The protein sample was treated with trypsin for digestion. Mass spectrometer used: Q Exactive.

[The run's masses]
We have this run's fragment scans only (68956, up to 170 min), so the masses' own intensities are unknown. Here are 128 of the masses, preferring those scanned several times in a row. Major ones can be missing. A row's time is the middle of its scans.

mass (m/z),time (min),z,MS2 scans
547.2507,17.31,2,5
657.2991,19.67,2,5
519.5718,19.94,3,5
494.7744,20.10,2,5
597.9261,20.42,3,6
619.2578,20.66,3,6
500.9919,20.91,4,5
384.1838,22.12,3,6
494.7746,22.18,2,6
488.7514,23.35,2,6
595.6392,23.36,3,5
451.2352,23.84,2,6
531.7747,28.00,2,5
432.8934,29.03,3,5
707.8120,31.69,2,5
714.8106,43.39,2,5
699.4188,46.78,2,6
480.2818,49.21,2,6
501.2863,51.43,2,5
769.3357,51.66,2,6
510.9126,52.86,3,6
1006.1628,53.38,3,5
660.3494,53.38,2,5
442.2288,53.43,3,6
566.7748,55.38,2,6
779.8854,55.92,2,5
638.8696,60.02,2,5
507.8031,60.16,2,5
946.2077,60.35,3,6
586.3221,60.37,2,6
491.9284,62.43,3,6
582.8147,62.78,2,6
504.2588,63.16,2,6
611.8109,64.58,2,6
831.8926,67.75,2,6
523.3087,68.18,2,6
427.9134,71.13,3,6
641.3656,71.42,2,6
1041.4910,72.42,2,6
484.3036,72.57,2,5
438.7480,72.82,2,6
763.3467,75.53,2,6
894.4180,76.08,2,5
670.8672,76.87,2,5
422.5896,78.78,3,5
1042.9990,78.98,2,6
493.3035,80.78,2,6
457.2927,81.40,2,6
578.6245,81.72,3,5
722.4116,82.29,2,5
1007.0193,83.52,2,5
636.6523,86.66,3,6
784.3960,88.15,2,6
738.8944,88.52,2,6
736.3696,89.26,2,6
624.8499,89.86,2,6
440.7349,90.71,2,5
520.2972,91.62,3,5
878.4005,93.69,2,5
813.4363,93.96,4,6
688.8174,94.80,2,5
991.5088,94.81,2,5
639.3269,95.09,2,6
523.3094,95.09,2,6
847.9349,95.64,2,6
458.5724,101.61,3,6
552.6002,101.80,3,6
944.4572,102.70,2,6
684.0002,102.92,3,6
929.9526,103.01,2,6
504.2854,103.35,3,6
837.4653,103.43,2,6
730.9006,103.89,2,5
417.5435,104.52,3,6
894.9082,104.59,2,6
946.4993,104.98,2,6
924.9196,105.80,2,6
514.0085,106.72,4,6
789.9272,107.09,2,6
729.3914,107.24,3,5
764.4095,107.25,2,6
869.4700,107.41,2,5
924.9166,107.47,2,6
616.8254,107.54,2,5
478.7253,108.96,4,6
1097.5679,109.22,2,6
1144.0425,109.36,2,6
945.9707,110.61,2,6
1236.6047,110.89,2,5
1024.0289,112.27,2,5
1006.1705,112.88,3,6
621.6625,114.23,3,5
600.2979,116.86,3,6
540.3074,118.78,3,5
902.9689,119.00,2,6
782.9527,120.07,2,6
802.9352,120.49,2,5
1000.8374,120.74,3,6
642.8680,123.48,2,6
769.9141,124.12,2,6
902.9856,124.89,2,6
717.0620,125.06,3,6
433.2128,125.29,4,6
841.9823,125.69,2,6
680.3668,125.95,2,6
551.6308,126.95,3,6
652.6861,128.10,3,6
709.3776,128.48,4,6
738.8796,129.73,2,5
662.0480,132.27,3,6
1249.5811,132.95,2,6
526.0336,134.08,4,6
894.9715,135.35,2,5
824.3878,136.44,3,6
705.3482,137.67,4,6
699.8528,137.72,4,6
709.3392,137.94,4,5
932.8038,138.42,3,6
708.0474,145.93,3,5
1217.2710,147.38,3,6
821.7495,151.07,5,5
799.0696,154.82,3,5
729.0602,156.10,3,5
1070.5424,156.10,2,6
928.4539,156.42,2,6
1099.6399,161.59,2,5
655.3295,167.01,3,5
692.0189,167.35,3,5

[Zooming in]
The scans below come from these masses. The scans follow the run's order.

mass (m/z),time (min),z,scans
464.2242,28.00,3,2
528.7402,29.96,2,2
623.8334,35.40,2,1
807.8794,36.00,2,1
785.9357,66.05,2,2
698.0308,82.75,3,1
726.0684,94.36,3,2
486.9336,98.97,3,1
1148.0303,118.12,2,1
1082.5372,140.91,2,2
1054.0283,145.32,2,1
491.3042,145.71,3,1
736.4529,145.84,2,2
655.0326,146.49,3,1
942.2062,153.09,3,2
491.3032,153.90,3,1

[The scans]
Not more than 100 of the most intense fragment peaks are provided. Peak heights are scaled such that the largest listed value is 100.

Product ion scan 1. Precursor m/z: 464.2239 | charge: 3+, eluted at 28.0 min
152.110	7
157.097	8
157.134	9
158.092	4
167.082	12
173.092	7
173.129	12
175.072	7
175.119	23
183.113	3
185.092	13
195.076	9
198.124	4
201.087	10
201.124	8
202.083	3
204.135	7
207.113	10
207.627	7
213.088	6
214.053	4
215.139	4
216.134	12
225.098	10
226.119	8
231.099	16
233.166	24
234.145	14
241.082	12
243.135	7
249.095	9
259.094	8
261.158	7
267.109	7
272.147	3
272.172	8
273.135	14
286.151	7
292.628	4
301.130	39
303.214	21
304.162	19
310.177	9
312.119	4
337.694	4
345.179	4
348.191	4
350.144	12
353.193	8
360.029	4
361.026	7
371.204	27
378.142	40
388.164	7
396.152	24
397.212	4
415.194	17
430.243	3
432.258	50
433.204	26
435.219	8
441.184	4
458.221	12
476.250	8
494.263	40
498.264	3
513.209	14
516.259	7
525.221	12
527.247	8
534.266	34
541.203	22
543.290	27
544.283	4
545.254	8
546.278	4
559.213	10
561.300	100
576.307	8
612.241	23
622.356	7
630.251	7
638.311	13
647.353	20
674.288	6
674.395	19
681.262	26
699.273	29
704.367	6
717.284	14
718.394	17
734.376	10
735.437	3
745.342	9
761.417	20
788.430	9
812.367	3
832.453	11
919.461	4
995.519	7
Peptide: EEHYASLEERK, 0.90
Explained peaks: 152.110 y2^2+ | 173.129 internal-SL-28 | 183.113 internal-SL-18 | 201.124 internal-SL | 207.627 y3-18^2+ | 215.139 internal-LE-28 | 231.099 a2 | 241.082 b2-18 | 243.135 internal-LE | 259.094 b2 | 267.109 internal-EH | 272.147 y4-18^2+ | 273.135 internal-HY-28 | 286.151 internal-ER | 301.130 internal-HY | 303.214 y2 | 337.694 y5^2+ | 350.144 b6-18^2+ | 378.142 b3-18 | 396.152 b3 | 415.194 internal-EER | 432.258 y3 | 458.221 precursor-18^3+ | 498.264 y8^2+ | 541.203 b4-18 | 543.290 y4-18 | 559.213 b4 | 561.300 y4 | 612.241 b5-18 | 630.251 b5 | 699.273 b6-18 | 717.284 b6 | 761.417 y6 | 812.367 b7-18 | 832.453 y7 | 995.519 y8

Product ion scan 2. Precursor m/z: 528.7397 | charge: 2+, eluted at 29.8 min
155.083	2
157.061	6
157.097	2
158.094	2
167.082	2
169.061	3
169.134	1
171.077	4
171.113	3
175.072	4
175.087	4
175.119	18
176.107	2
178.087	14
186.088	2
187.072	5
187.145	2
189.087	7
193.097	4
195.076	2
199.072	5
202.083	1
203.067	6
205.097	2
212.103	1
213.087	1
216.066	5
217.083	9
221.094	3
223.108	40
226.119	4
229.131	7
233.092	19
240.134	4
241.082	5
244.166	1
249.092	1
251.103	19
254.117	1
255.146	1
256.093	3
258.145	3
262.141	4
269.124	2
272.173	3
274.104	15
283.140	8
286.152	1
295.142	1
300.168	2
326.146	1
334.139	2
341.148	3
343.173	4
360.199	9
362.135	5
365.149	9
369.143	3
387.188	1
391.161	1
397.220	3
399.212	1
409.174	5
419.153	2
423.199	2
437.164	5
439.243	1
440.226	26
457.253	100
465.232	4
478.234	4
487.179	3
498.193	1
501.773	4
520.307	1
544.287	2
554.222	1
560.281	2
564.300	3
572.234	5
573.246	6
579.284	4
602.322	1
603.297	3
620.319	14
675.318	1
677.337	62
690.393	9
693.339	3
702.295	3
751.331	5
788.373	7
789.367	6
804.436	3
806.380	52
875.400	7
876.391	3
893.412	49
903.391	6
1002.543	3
Peptide: YSEGYPGQR, 0.90
Explained peaks: 155.083 internal-PG | 158.094 y1-17 | 169.061 internal-EG-18 | 175.119 y1 | 186.088 internal-GQ | 187.072 internal-EG | 189.087 internal-SE-28 | 193.097 internal-GY-28 | 199.072 internal-SE-18 | 217.083 internal-SE | 221.094 internal-GY | 223.108 a2 | 229.131 y4^2+ | 233.092 b2-18 | 251.103 b2 | 256.093 internal-SEG-18 | 274.104 internal-SEG | 283.140 internal-PGQ | 286.152 y2-17 | 343.173 y3-17 | 360.199 y3 | 362.135 b3-18 | 409.174 a4 | 419.153 b4-18 | 437.164 b4 | 439.243 y4-18 | 440.226 y4-17 | 457.253 y4 | 620.319 y5 | 677.337 y6 | 788.373 y7-18 | 806.380 y7 | 875.400 y8-18 | 876.391 y8-17 | 893.412 y8

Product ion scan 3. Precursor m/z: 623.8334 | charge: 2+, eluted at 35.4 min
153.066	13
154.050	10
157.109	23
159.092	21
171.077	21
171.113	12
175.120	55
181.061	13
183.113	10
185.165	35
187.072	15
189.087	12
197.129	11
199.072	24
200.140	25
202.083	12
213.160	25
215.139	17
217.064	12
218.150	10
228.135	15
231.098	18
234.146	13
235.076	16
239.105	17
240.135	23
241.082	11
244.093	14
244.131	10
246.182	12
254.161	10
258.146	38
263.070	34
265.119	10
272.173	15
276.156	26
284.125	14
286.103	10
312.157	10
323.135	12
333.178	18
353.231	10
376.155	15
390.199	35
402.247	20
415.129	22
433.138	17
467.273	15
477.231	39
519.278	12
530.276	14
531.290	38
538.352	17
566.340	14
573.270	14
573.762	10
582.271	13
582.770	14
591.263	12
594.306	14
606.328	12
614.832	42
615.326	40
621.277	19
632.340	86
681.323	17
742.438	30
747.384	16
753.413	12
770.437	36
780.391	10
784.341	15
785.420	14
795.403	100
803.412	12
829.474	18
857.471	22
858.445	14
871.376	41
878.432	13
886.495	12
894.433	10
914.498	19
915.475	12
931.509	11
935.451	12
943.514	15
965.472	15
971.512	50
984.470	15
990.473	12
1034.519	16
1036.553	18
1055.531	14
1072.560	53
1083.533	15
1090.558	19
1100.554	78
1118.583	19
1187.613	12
Peptide: RPVNVGFSGGEK, 0.99
Explained peaks: 202.083 internal-SGG | 244.093 internal-GGE | 254.161 b2 | 258.146 y2-18 | 276.156 y2 | 333.178 y3 | 353.231 b3 | 390.199 y4 | 467.273 b4 | 477.231 y5 | 538.352 a5 | 566.340 b5 | 614.832 precursor-18^2+ | 615.326 precursor-17^2+ | 681.323 y7 | 742.438 a7 | 753.413 b7-17 | 770.437 b7 | 780.391 y8 | 829.474 a8 | 857.471 b8 | 886.495 a9 | 894.433 y9 | 914.498 b9 | 943.514 a10 | 971.512 b10 | 1072.560 a11 | 1083.533 b11-17 | 1090.558 y11 | 1100.554 b11

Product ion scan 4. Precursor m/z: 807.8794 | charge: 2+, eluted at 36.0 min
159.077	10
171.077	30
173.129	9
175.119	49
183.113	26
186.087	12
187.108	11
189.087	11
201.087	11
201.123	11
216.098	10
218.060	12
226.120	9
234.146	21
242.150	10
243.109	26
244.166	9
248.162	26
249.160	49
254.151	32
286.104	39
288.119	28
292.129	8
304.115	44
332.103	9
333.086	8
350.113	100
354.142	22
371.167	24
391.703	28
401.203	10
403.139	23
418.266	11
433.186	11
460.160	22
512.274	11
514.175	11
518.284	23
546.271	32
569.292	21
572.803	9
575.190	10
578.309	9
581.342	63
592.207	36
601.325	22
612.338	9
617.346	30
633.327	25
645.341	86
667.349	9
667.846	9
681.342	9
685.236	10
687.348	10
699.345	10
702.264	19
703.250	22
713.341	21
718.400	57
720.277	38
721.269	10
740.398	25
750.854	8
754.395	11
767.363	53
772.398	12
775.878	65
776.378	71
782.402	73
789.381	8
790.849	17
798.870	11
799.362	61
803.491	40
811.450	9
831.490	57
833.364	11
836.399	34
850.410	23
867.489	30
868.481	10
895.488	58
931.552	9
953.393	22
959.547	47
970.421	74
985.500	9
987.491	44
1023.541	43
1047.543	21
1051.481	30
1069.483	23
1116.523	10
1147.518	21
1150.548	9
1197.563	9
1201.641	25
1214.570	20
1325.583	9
Peptide: M[+15.9949]REIVHIQGGQC[+57.0215]GN, 0.99
Explained peaks: 243.109 internal-QGG | 332.103 y3-18 | 333.086 y3-17 | 350.113 y3 | 371.167 internal-QGGQ | 403.139 internal-GGQC[+57.0215] | 433.186 b3 | 460.160 y4-18 | 512.274 b8^2+ | 546.271 b4 | 569.292 b10^2+ | 575.190 y6-17 | 581.342 b5-64 | 592.207 y6 | 617.346 a5 | 633.327 b11^2+ | 645.341 b5 | 703.250 y7-17 | 713.341 b12^2+ | 718.400 b6-64 | 720.277 y7 | 775.878 precursor-64^2+ | 776.378 precursor-64^2+ isotope | 782.402 b6 | 798.870 precursor-18^2+ | 799.362 precursor-17^2+ | 831.490 b7-64 | 833.364 y8 | 867.489 a7 | 895.488 b7 | 953.393 y9-17 | 959.547 b8-64 | 970.421 y9 | 1023.541 b8 | 1069.483 y10 | 1201.641 b11-64

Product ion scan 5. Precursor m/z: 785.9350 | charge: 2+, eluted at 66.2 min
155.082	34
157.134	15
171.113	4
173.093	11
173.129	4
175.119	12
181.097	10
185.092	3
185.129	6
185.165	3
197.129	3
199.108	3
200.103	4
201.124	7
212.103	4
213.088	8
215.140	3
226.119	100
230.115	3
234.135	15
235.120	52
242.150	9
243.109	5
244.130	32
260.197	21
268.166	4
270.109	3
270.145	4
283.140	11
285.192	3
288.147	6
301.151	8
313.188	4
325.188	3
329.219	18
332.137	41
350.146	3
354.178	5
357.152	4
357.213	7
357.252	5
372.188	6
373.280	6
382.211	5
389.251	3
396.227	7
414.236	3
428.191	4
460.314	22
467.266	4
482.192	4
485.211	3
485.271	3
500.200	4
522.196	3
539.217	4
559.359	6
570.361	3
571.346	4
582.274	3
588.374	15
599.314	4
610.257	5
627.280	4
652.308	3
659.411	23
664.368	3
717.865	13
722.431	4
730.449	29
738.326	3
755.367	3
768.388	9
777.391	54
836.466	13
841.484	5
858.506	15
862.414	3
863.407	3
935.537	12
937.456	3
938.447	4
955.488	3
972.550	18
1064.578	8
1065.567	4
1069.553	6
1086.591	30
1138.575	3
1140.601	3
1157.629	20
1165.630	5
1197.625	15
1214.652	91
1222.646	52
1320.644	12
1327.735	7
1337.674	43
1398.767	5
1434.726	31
Peptide: ATAIGANNQAAQSILK, 0.99
Explained peaks: 155.082 b2-18 | 157.134 internal-AI-28 | 171.113 internal-IG | 173.093 b2 | 173.129 internal-SI-28 | 185.129 internal-AI | 200.103 internal-QA | 201.124 internal-SI | 226.119 b3-18 | 242.150 internal-AIG | 243.109 internal-NQ | 244.130 b3 | 260.197 y2 | 313.188 internal-AIGA | 329.219 a4 | 357.152 internal-NNQ | 357.213 b4 | 373.280 y3 | 396.227 b5-18 | 414.236 b5 | 428.191 internal-ANNQ | 460.314 y4 | 467.266 b6-18 | 485.271 b6 | 570.361 y5-18 | 571.346 y5-17 | 588.374 y5 | 599.314 b7 | 659.411 y6 | 664.368 y13^2+ | 730.449 y7 | 841.484 y8-17 | 858.506 y8 | 972.550 y9 | 1086.591 y10 | 1140.601 y11-17 | 1157.629 y11 | 1197.625 y12-17 | 1214.652 y12 | 1327.735 y13 | 1398.767 y14

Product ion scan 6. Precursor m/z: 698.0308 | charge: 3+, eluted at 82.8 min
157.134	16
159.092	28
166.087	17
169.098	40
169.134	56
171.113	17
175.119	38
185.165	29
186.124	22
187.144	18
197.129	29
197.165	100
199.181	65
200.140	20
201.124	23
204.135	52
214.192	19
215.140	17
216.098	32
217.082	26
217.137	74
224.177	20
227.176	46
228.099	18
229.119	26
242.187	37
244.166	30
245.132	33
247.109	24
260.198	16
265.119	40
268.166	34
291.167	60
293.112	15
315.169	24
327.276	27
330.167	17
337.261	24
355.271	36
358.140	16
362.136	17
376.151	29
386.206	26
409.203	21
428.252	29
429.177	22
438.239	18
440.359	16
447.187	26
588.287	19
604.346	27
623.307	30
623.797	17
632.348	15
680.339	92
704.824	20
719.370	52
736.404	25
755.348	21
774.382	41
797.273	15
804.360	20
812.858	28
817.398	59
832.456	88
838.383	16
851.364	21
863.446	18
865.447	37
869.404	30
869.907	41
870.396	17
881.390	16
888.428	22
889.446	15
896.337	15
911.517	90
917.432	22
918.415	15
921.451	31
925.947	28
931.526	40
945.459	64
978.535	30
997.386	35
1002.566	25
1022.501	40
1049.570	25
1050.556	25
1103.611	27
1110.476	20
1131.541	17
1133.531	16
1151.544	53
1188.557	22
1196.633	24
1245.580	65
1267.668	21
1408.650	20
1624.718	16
Peptide: KIIIDTYGGWGAHGGGAFSGK, 0.99
Explained peaks: 159.092 imm W | 169.134 b3-18^2+ | 186.124 y2-18 | 204.135 y2 | 214.192 a2 | 224.177 b2-18 | 242.187 b2 | 291.167 y3 | 327.276 a3 | 330.167 internal-IDT | 337.261 b3-18 | 355.271 b3 | 409.203 y9^2+ | 438.239 y4 | 680.339 y8 | 704.824 y15^2+ | 755.348 y16^2+ | 812.858 y17^2+ | 817.398 y9 | 869.404 y18^2+ | 869.907 y18^2+ isotope | 888.428 y10 | 917.432 y19-17^2+ | 925.947 y19^2+ | 945.459 y11 | 1131.541 y12 | 1188.557 y13 | 1245.580 y14 | 1408.650 y15 | 1624.718 y17

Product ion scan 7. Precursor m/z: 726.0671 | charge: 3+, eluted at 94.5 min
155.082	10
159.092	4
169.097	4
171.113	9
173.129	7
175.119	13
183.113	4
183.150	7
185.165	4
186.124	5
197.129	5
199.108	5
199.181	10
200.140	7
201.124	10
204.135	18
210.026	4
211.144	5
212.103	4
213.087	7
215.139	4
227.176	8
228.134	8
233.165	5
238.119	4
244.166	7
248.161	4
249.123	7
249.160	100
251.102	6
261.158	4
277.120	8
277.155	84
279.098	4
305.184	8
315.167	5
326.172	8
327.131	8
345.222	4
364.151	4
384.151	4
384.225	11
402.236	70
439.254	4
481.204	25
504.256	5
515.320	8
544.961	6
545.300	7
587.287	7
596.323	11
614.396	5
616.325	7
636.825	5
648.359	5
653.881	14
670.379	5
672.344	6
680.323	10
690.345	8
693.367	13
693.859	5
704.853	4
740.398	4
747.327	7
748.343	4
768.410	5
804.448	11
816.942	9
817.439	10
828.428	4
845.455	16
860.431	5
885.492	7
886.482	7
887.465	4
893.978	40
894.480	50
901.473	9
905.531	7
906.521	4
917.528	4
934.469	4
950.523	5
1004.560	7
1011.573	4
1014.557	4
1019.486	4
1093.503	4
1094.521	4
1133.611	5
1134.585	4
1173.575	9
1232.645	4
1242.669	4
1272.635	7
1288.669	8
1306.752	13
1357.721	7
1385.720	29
Peptide: YILPGPGGDPIRNPDVLPTGK, 0.99
Explained peaks: 155.082 internal-PG | 171.113 internal-PT-28 | 183.150 internal-LP-28 | 186.124 y2-18 | 199.108 internal-PT | 199.181 internal-IL-28 | 204.135 y2 | 211.144 internal-LP | 212.103 internal-NP | 213.087 internal-DP | 227.176 internal-IL | 249.160 a2 | 277.155 b2 | 305.184 y3 | 326.172 internal-DPI | 327.131 internal-NPD | 384.225 y4-18 | 402.236 y4 | 481.204 internal-PGPGGD | 515.320 y5 | 596.323 y18^3+ | 614.396 y6 | 653.881 y12^2+ | 693.367 internal-PIRNPD | 768.410 y15^2+ | 816.942 y16^2+ | 817.439 y16^2+ isotope | 845.455 y17^2+ | 893.978 y18^2+ | 894.480 y18^2+ isotope | 950.523 y19^2+ | 1306.752 y12

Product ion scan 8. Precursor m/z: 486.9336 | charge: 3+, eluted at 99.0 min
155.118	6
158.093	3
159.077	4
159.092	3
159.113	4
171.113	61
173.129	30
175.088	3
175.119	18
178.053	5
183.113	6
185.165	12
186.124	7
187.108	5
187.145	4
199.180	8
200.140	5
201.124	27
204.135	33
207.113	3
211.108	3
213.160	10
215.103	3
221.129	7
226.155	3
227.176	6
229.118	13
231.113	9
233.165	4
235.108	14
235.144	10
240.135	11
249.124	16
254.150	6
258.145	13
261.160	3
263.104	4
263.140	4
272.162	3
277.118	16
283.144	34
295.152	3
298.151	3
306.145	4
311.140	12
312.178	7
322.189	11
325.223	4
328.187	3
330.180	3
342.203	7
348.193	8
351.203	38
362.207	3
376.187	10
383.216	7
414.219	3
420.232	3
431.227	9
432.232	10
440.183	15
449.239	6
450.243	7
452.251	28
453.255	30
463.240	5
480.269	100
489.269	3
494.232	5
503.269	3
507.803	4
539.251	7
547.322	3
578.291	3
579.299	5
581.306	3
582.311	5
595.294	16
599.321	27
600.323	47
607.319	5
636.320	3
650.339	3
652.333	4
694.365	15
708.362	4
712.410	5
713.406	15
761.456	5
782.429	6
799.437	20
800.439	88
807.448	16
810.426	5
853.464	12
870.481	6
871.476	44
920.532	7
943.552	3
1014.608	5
Peptide: FYEVILVDPAHR, 0.99
Explained peaks: 158.093 y1-17 | 175.119 y1 | 283.144 a2 | 295.152 y2-17 | 298.151 y5^2+ | 311.140 b2 | 312.178 y2 | 328.187 internal-LVD | 342.203 internal-EVI | 383.216 y3 | 440.183 b3 | 463.240 y4-17 | 480.269 y4 | 539.251 b4 | 595.294 y5 | 652.333 b5 | 694.365 y6 | 807.448 y7 | 920.532 y8

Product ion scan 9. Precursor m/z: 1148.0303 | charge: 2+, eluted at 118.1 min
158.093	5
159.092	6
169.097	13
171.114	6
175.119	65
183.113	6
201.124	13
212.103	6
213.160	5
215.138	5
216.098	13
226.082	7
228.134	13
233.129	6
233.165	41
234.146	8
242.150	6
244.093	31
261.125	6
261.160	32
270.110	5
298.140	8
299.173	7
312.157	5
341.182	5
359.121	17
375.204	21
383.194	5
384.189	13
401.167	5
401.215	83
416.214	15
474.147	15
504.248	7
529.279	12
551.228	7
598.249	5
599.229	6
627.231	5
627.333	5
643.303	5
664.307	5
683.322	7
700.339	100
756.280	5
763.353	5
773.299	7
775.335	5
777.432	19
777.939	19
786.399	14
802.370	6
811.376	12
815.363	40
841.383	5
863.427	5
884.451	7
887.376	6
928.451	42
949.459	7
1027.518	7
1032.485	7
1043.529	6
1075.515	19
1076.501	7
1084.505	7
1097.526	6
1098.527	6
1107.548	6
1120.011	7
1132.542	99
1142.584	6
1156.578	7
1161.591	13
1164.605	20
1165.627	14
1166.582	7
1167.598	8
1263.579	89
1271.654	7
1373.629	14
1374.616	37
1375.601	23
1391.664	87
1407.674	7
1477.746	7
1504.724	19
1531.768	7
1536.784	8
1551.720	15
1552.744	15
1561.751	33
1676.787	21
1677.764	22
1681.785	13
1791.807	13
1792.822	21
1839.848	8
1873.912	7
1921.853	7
Peptide: FLNEDDGLQMAFLDGNQPDR, 0.99
Explained peaks: 158.093 y1-17 | 175.119 y1 | 233.165 a2 | 261.160 b2 | 299.173 internal-GLQ | 359.121 internal-NED | 375.204 b3 | 401.167 internal-DDGL | 474.147 internal-NEDD | 504.248 b4 | 773.299 b7-18 | 887.376 b8-17 | 1132.542 y10 | 1263.579 y11 | 1373.629 y12-18 | 1374.616 y12-17 | 1391.664 y12 | 1504.724 y13 | 1561.751 y14 | 1676.787 y15 | 1791.807 y16 | 1792.822 y16 isotope

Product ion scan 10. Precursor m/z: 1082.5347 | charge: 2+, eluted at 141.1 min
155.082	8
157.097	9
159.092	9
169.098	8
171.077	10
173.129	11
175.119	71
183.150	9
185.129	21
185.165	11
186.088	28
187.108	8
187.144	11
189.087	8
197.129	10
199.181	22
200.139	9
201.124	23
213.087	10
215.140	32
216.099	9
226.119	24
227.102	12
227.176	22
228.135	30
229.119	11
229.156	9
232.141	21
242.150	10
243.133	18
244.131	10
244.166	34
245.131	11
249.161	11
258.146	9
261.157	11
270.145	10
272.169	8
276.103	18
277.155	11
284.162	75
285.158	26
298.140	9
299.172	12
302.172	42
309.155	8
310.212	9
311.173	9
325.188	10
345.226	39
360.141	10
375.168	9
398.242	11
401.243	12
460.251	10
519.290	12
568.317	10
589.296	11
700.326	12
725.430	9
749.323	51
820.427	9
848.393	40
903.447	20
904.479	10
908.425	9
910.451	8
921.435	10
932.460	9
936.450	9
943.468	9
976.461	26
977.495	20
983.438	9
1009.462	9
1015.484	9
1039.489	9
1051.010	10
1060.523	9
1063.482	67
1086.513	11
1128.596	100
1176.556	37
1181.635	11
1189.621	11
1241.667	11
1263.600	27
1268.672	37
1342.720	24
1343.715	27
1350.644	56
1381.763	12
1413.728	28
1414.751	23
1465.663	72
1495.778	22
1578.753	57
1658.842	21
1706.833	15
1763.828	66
Peptide: STIVGQLDSSLSQVC[+57.0215]EDIGR, 0.99
Explained peaks: 157.097 internal-VG | 171.077 b2-18 | 173.129 internal-SL-28 | 175.119 y1 | 186.088 internal-GQ | 187.144 internal-TI-28 | 189.087 b2 | 197.129 internal-TI-18 | 200.139 internal-QV-28 | 201.124 internal-SL | 215.140 internal-TI | 216.099 internal-SQ | 228.135 internal-QV | 229.119 internal-LD | 232.141 y2 | 242.150 internal-QL | 284.162 b3-18 | 285.158 internal-VGQ | 299.172 internal-GQL | 302.172 b3 | 345.226 y3 | 398.242 internal-IVGQ | 401.243 b4 | 460.251 y4 | 568.317 b6-18 | 589.296 y5 | 749.323 y6 | 848.393 y7 | 976.461 y8 | 1063.482 y9 | 1176.556 y10 | 1263.600 y11 | 1350.644 y12 | 1465.663 y13 | 1578.753 y14 | 1706.833 y15 | 1763.828 y16

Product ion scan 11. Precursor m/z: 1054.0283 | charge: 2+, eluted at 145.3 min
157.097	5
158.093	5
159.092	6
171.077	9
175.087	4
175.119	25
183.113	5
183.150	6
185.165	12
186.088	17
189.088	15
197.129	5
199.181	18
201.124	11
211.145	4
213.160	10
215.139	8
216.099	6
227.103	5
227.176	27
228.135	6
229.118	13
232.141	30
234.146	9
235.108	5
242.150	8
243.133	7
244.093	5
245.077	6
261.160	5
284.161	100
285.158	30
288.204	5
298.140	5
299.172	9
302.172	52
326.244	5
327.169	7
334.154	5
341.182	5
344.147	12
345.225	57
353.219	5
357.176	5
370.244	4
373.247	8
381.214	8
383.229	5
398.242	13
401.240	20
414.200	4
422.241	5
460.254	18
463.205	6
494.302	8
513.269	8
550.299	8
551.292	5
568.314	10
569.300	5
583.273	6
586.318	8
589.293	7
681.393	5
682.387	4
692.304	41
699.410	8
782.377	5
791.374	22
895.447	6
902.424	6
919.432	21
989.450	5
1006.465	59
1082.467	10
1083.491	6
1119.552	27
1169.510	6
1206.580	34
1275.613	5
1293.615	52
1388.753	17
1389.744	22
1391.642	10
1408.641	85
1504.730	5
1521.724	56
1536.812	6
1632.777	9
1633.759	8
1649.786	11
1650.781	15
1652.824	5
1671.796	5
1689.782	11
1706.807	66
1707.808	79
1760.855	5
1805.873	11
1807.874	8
Compared with scan 10, this peptide measures about 57.01 Da lighter. The peaks in common include that scan's b2, b3, b4, y1, y2, y3, y4 and y5. Shifted by that mass: scan 10's y6 to 692.304, y7 to 791.374, y8 to 919.432, y9 to 1006.465, y10 to 1119.552.
Peptide: STIVGQLDSSLSQVCEDIGR, 0.99
Explained peaks: 157.097 internal-VG | 158.093 y1-17 | 171.077 b2-18 | 175.119 y1 | 183.113 internal-SL-18 | 185.165 internal-IV-28 | 186.088 internal-GQ | 189.088 b2 | 197.129 internal-TI-18 | 201.124 internal-SL | 213.160 internal-IV | 215.139 internal-TI | 216.099 internal-SQ | 228.135 internal-QV | 229.118 internal-LD | 232.141 y2 | 242.150 internal-QL | 245.077 internal-ED | 284.161 b3-18 | 285.158 internal-VGQ | 299.172 internal-GQL | 302.172 b3 | 345.225 y3 | 357.176 internal-QLD | 373.247 a4 | 383.229 b4-18 | 398.242 internal-IVGQ | 401.240 b4 | 414.200 internal-GQLD | 460.254 y4 | 568.314 b6-18 | 569.300 b6-17 | 586.318 b6 | 589.293 y5 | 681.393 b7-18 | 692.304 y6 | 699.410 b7 | 791.374 y7 | 919.432 y8 | 1006.465 y9 | 1119.552 y10 | 1206.580 y11 | 1275.613 y12-18 | 1293.615 y12 | 1408.641 y13 | 1521.724 y14 | 1649.786 y15 | 1650.781 y15 isotope | 1689.782 y16-17 | 1706.807 y16 | 1707.808 y16 isotope | 1805.873 y17

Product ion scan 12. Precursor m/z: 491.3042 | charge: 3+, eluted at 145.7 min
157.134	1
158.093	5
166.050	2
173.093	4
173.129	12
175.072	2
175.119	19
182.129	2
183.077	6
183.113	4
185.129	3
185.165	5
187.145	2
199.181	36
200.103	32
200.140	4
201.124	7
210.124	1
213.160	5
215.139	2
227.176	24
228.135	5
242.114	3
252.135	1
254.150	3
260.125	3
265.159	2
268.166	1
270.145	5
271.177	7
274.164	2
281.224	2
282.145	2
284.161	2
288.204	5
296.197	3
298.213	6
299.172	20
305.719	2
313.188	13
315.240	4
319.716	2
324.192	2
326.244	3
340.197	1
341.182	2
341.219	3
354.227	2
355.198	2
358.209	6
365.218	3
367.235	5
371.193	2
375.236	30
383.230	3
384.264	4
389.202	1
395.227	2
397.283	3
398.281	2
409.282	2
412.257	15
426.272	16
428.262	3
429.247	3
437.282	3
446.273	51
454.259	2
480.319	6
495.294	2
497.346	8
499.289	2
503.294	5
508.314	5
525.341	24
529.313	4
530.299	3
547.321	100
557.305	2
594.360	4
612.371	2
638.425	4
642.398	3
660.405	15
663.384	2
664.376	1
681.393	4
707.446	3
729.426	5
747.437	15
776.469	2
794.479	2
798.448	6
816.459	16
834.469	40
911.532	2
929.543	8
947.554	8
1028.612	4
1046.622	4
Peptide: LIAQVISSITASLR, 0.90
Explained peaks: 157.134 internal-IA-28 | 158.093 y1-17 | 173.093 internal-TA | 173.129 internal-IS-28 | 175.072 internal-SS | 175.119 y1 | 183.113 internal-IS-18 | 185.129 internal-IA | 185.165 internal-VI-28 | 187.145 internal-IT-28 | 199.181 a2 | 200.103 internal-AQ | 200.140 internal-QV-28 | 201.124 internal-IS | 213.160 internal-VI | 215.139 internal-IT | 227.176 b2 | 228.135 internal-QV | 242.114 internal-TAS-18 | 260.125 internal-TAS | 265.159 y5-18^2+ | 271.177 y2-17 | 274.164 y5^2+ | 288.204 y2 | 298.213 b3 | 299.172 internal-AQV | 313.188 internal-IAQ | 341.219 internal-QVI | 358.209 y3-17 | 365.218 y7-18^2+ | 375.236 y3 | 389.202 internal-SSIT | 412.257 internal-IAQV | 426.272 b4 | 428.262 y4-18 | 429.247 y4-17 | 446.273 y4 | 497.346 a5 | 508.314 b5-17 | 525.341 b5 | 529.313 y5-18 | 530.299 y5-17 | 547.321 y5 | 638.425 b6 | 642.398 y6-18 | 660.405 y6 | 707.446 b7-18 | 729.426 y7-18 | 747.437 y7 | 794.479 b8-18 | 816.459 y8-18 | 834.469 y8 | 929.543 y9-18 | 947.554 y9 | 1028.612 y10-18 | 1046.622 y10

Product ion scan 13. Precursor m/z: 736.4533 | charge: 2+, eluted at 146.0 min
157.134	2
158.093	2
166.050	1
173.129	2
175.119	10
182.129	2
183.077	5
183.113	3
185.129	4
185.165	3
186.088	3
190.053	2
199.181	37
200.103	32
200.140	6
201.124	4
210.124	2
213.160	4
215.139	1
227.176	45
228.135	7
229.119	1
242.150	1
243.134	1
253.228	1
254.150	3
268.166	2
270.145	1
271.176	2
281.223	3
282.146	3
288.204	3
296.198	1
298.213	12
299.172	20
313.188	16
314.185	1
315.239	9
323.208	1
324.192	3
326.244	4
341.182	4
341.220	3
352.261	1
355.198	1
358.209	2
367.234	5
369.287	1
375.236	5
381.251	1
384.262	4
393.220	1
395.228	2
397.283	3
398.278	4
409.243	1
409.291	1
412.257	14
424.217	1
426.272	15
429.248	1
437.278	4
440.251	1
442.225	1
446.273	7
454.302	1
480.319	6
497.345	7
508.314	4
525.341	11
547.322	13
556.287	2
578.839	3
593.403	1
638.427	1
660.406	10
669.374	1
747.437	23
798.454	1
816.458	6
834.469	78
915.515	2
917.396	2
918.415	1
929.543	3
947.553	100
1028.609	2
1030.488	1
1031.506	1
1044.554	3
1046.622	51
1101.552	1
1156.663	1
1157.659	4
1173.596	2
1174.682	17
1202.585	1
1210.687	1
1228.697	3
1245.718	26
Same neutral mass as scan 12, in a different charge state and at about the same time. The peaks in common include scan 12's y3, y4, y5, y6, y7, y8, y9 and y10.
Peptide: LIAQVISSITASLR, 0.90
Explained peaks: 157.134 internal-IA-28 | 158.093 y1-17 | 173.129 internal-IS-28 | 175.119 y1 | 183.113 internal-IS-18 | 185.129 internal-IA | 185.165 internal-VI-28 | 199.181 a2 | 200.103 internal-AQ | 200.140 internal-QV-28 | 201.124 internal-IS | 213.160 internal-VI | 215.139 internal-IT | 227.176 b2 | 228.135 internal-QV | 271.176 y2-17 | 288.204 y2 | 298.213 b3 | 299.172 internal-AQV | 313.188 internal-IAQ | 341.220 internal-QVI | 358.209 y3-17 | 375.236 y3 | 398.278 a4 | 409.243 b4-17 | 412.257 internal-IAQV | 426.272 b4 | 429.248 y4-17 | 446.273 y4 | 497.345 a5 | 508.314 b5-17 | 525.341 b5 | 547.322 y5 | 578.839 y11-18^2+ | 638.427 b6 | 660.406 y6 | 747.437 y7 | 816.458 y8-18 | 834.469 y8 | 929.543 y9-18 | 947.553 y9 | 1028.609 y10-18 | 1046.622 y10 | 1156.663 y11-18 | 1157.659 y11-17 | 1174.682 y11 | 1228.697 y12-17 | 1245.718 y12

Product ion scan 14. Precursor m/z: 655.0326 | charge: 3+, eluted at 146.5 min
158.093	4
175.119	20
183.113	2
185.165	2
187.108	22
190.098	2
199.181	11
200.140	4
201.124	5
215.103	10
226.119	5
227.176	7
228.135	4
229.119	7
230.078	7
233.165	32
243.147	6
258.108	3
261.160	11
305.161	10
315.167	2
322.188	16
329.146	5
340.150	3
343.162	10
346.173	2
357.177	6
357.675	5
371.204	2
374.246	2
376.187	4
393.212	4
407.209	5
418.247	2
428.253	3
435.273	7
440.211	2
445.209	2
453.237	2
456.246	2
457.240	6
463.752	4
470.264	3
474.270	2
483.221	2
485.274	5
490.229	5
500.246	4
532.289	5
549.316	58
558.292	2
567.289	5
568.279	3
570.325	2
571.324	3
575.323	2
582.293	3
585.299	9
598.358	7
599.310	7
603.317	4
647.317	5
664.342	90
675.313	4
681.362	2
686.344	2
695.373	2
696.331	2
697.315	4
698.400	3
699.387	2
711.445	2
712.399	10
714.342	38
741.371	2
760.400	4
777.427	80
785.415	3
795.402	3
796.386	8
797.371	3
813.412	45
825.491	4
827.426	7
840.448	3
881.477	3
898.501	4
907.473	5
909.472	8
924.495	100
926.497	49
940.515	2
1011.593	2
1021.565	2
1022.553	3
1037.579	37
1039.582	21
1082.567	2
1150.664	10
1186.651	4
Peptide: unassigned

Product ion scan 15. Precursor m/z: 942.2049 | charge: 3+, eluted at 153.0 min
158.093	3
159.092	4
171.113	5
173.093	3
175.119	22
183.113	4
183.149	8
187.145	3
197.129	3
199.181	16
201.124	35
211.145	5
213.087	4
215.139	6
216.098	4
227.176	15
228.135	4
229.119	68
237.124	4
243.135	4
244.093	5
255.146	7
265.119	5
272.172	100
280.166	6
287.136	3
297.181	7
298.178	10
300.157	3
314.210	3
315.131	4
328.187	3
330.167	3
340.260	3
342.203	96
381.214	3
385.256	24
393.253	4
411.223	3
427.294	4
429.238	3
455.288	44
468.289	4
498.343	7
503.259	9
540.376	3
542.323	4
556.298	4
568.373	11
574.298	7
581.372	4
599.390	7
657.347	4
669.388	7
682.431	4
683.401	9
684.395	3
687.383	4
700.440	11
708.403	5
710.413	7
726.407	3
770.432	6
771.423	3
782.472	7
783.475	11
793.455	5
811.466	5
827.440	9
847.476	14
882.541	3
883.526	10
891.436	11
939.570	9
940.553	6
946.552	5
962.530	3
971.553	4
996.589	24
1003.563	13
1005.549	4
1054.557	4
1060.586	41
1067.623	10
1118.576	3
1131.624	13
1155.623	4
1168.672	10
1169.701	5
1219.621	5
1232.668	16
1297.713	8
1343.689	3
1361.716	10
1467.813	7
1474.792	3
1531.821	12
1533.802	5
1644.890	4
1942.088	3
Peptide: DLLLLDVTPLSLGLETAGGVM[+15.9949]TTLIPR, 0.99
Explained peaks: 158.093 y1-17 | 171.113 internal-LG | 173.093 internal-TA | 175.119 y1 | 183.149 internal-PL-28 | 187.145 internal-TL-28 | 197.129 internal-TL-18 | 199.181 internal-LL-28 | 201.124 a2 | 211.145 internal-PL | 215.139 internal-TL | 227.176 internal-LL | 229.119 b2 | 243.135 internal-LE | 255.146 y2-17 | 272.172 y2 | 280.166 internal-VTP-18 | 287.136 internal-TAGG | 298.178 internal-VTP | 300.157 internal-GLE | 314.210 a3 | 328.187 internal-LDV | 340.260 internal-LLL | 342.203 b3 | 385.256 y3 | 427.294 a4 | 429.238 internal-LDVT | 455.288 b4 | 498.343 y4 | 540.376 a5 | 568.373 b5 | 581.372 y5-18 | 599.390 y5 | 682.431 y6-18 | 683.401 b6 | 700.440 y6 | 782.472 b7 | 783.475 y7-64 | 847.476 y7 | 882.541 y8-64 | 883.526 b8 | 939.570 y9-64 | 946.552 y8 | 962.530 y19-18^2+ | 971.553 y19^2+ | 996.589 y10-64 | 1003.563 y9 | 1060.586 y10 | 1067.623 y11-64 | 1131.624 y11 | 1168.672 y12-64 | 1232.668 y12 | 1297.713 y13-64 | 1343.689 y13-18 | 1361.716 y13 | 1474.792 y14 | 1531.821 y15 | 1644.890 y16 | 1942.088 y19

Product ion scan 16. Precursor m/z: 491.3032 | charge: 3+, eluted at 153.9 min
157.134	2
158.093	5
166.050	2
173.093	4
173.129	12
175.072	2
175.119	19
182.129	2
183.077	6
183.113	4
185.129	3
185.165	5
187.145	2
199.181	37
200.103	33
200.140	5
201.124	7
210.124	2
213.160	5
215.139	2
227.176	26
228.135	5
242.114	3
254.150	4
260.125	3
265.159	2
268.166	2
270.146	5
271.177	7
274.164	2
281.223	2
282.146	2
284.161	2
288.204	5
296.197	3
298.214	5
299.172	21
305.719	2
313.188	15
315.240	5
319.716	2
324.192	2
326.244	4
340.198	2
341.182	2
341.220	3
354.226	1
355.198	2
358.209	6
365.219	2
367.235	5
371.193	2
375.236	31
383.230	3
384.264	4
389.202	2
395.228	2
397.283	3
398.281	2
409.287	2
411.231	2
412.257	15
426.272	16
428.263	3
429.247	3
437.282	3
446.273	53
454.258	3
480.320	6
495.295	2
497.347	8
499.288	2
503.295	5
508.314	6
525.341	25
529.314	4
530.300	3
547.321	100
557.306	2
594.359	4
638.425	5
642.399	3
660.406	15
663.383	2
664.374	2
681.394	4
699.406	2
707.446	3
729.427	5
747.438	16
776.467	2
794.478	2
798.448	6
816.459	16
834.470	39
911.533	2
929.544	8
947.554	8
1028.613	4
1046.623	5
Same precursor as scan 12, but 8 min later. The peaks in common include scan 12's y4, y5, y5^2+, y6, y7, y8, y9 and y10.
Peptide: LIAQVISSITASLR, 0.90
Explained peaks: 157.134 internal-IA-28 | 158.093 y1-17 | 173.093 internal-TA | 173.129 internal-IS-28 | 175.072 internal-SS | 175.119 y1 | 183.113 internal-IS-18 | 185.129 internal-IA | 185.165 internal-VI-28 | 187.145 internal-IT-28 | 199.181 a2 | 200.103 internal-AQ | 200.140 internal-QV-28 | 201.124 internal-IS | 213.160 internal-VI | 215.139 internal-IT | 227.176 b2 | 228.135 internal-QV | 242.114 internal-TAS-18 | 260.125 internal-TAS | 265.159 y5-18^2+ | 271.177 y2-17 | 274.164 y5^2+ | 288.204 y2 | 298.214 b3 | 299.172 internal-AQV | 313.188 internal-IAQ | 341.220 internal-QVI | 358.209 y3-17 | 365.219 y7-18^2+ | 375.236 y3 | 389.202 internal-SSIT | 412.257 internal-IAQV | 426.272 b4 | 428.263 y4-18 | 429.247 y4-17 | 446.273 y4 | 497.347 a5 | 508.314 b5-17 | 525.341 b5 | 529.314 y5-18 | 530.300 y5-17 | 547.321 y5 | 638.425 b6 | 642.399 y6-18 | 660.406 y6 | 707.446 b7-18 | 729.427 y7-18 | 747.438 y7 | 794.478 b8-18 | 816.459 y8-18 | 834.470 y8 | 929.544 y9-18 | 947.554 y9 | 1028.613 y10-18 | 1046.623 y10

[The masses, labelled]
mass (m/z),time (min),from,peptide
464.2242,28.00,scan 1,EEHYASLEERK
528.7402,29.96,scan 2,YSEGYPGQR
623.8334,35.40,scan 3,RPVNVGFSGGEK
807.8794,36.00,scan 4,M[+15.9949]REIVHIQGGQC[+57.0215]GN
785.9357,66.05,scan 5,ATAIGANNQAAQSILK
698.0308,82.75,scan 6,KIIIDTYGGWGAHGGGAFSGK
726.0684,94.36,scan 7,YILPGPGGDPIRNPDVLPTGK
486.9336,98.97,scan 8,FYEVILVDPAHR
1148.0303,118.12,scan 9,FLNEDDGLQMAFLDGNQPDR
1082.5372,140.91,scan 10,STIVGQLDSSLSQVC[+57.0215]EDIGR
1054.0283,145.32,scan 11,STIVGQLDSSLSQVCEDIGR
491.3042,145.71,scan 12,LIAQVISSITASLR
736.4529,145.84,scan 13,LIAQVISSITASLR
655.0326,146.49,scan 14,unassigned
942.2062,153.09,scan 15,DLLLLDVTPLSLGLETAGGVM[+15.9949]TTLIPR
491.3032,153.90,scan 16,LIAQVISSITASLR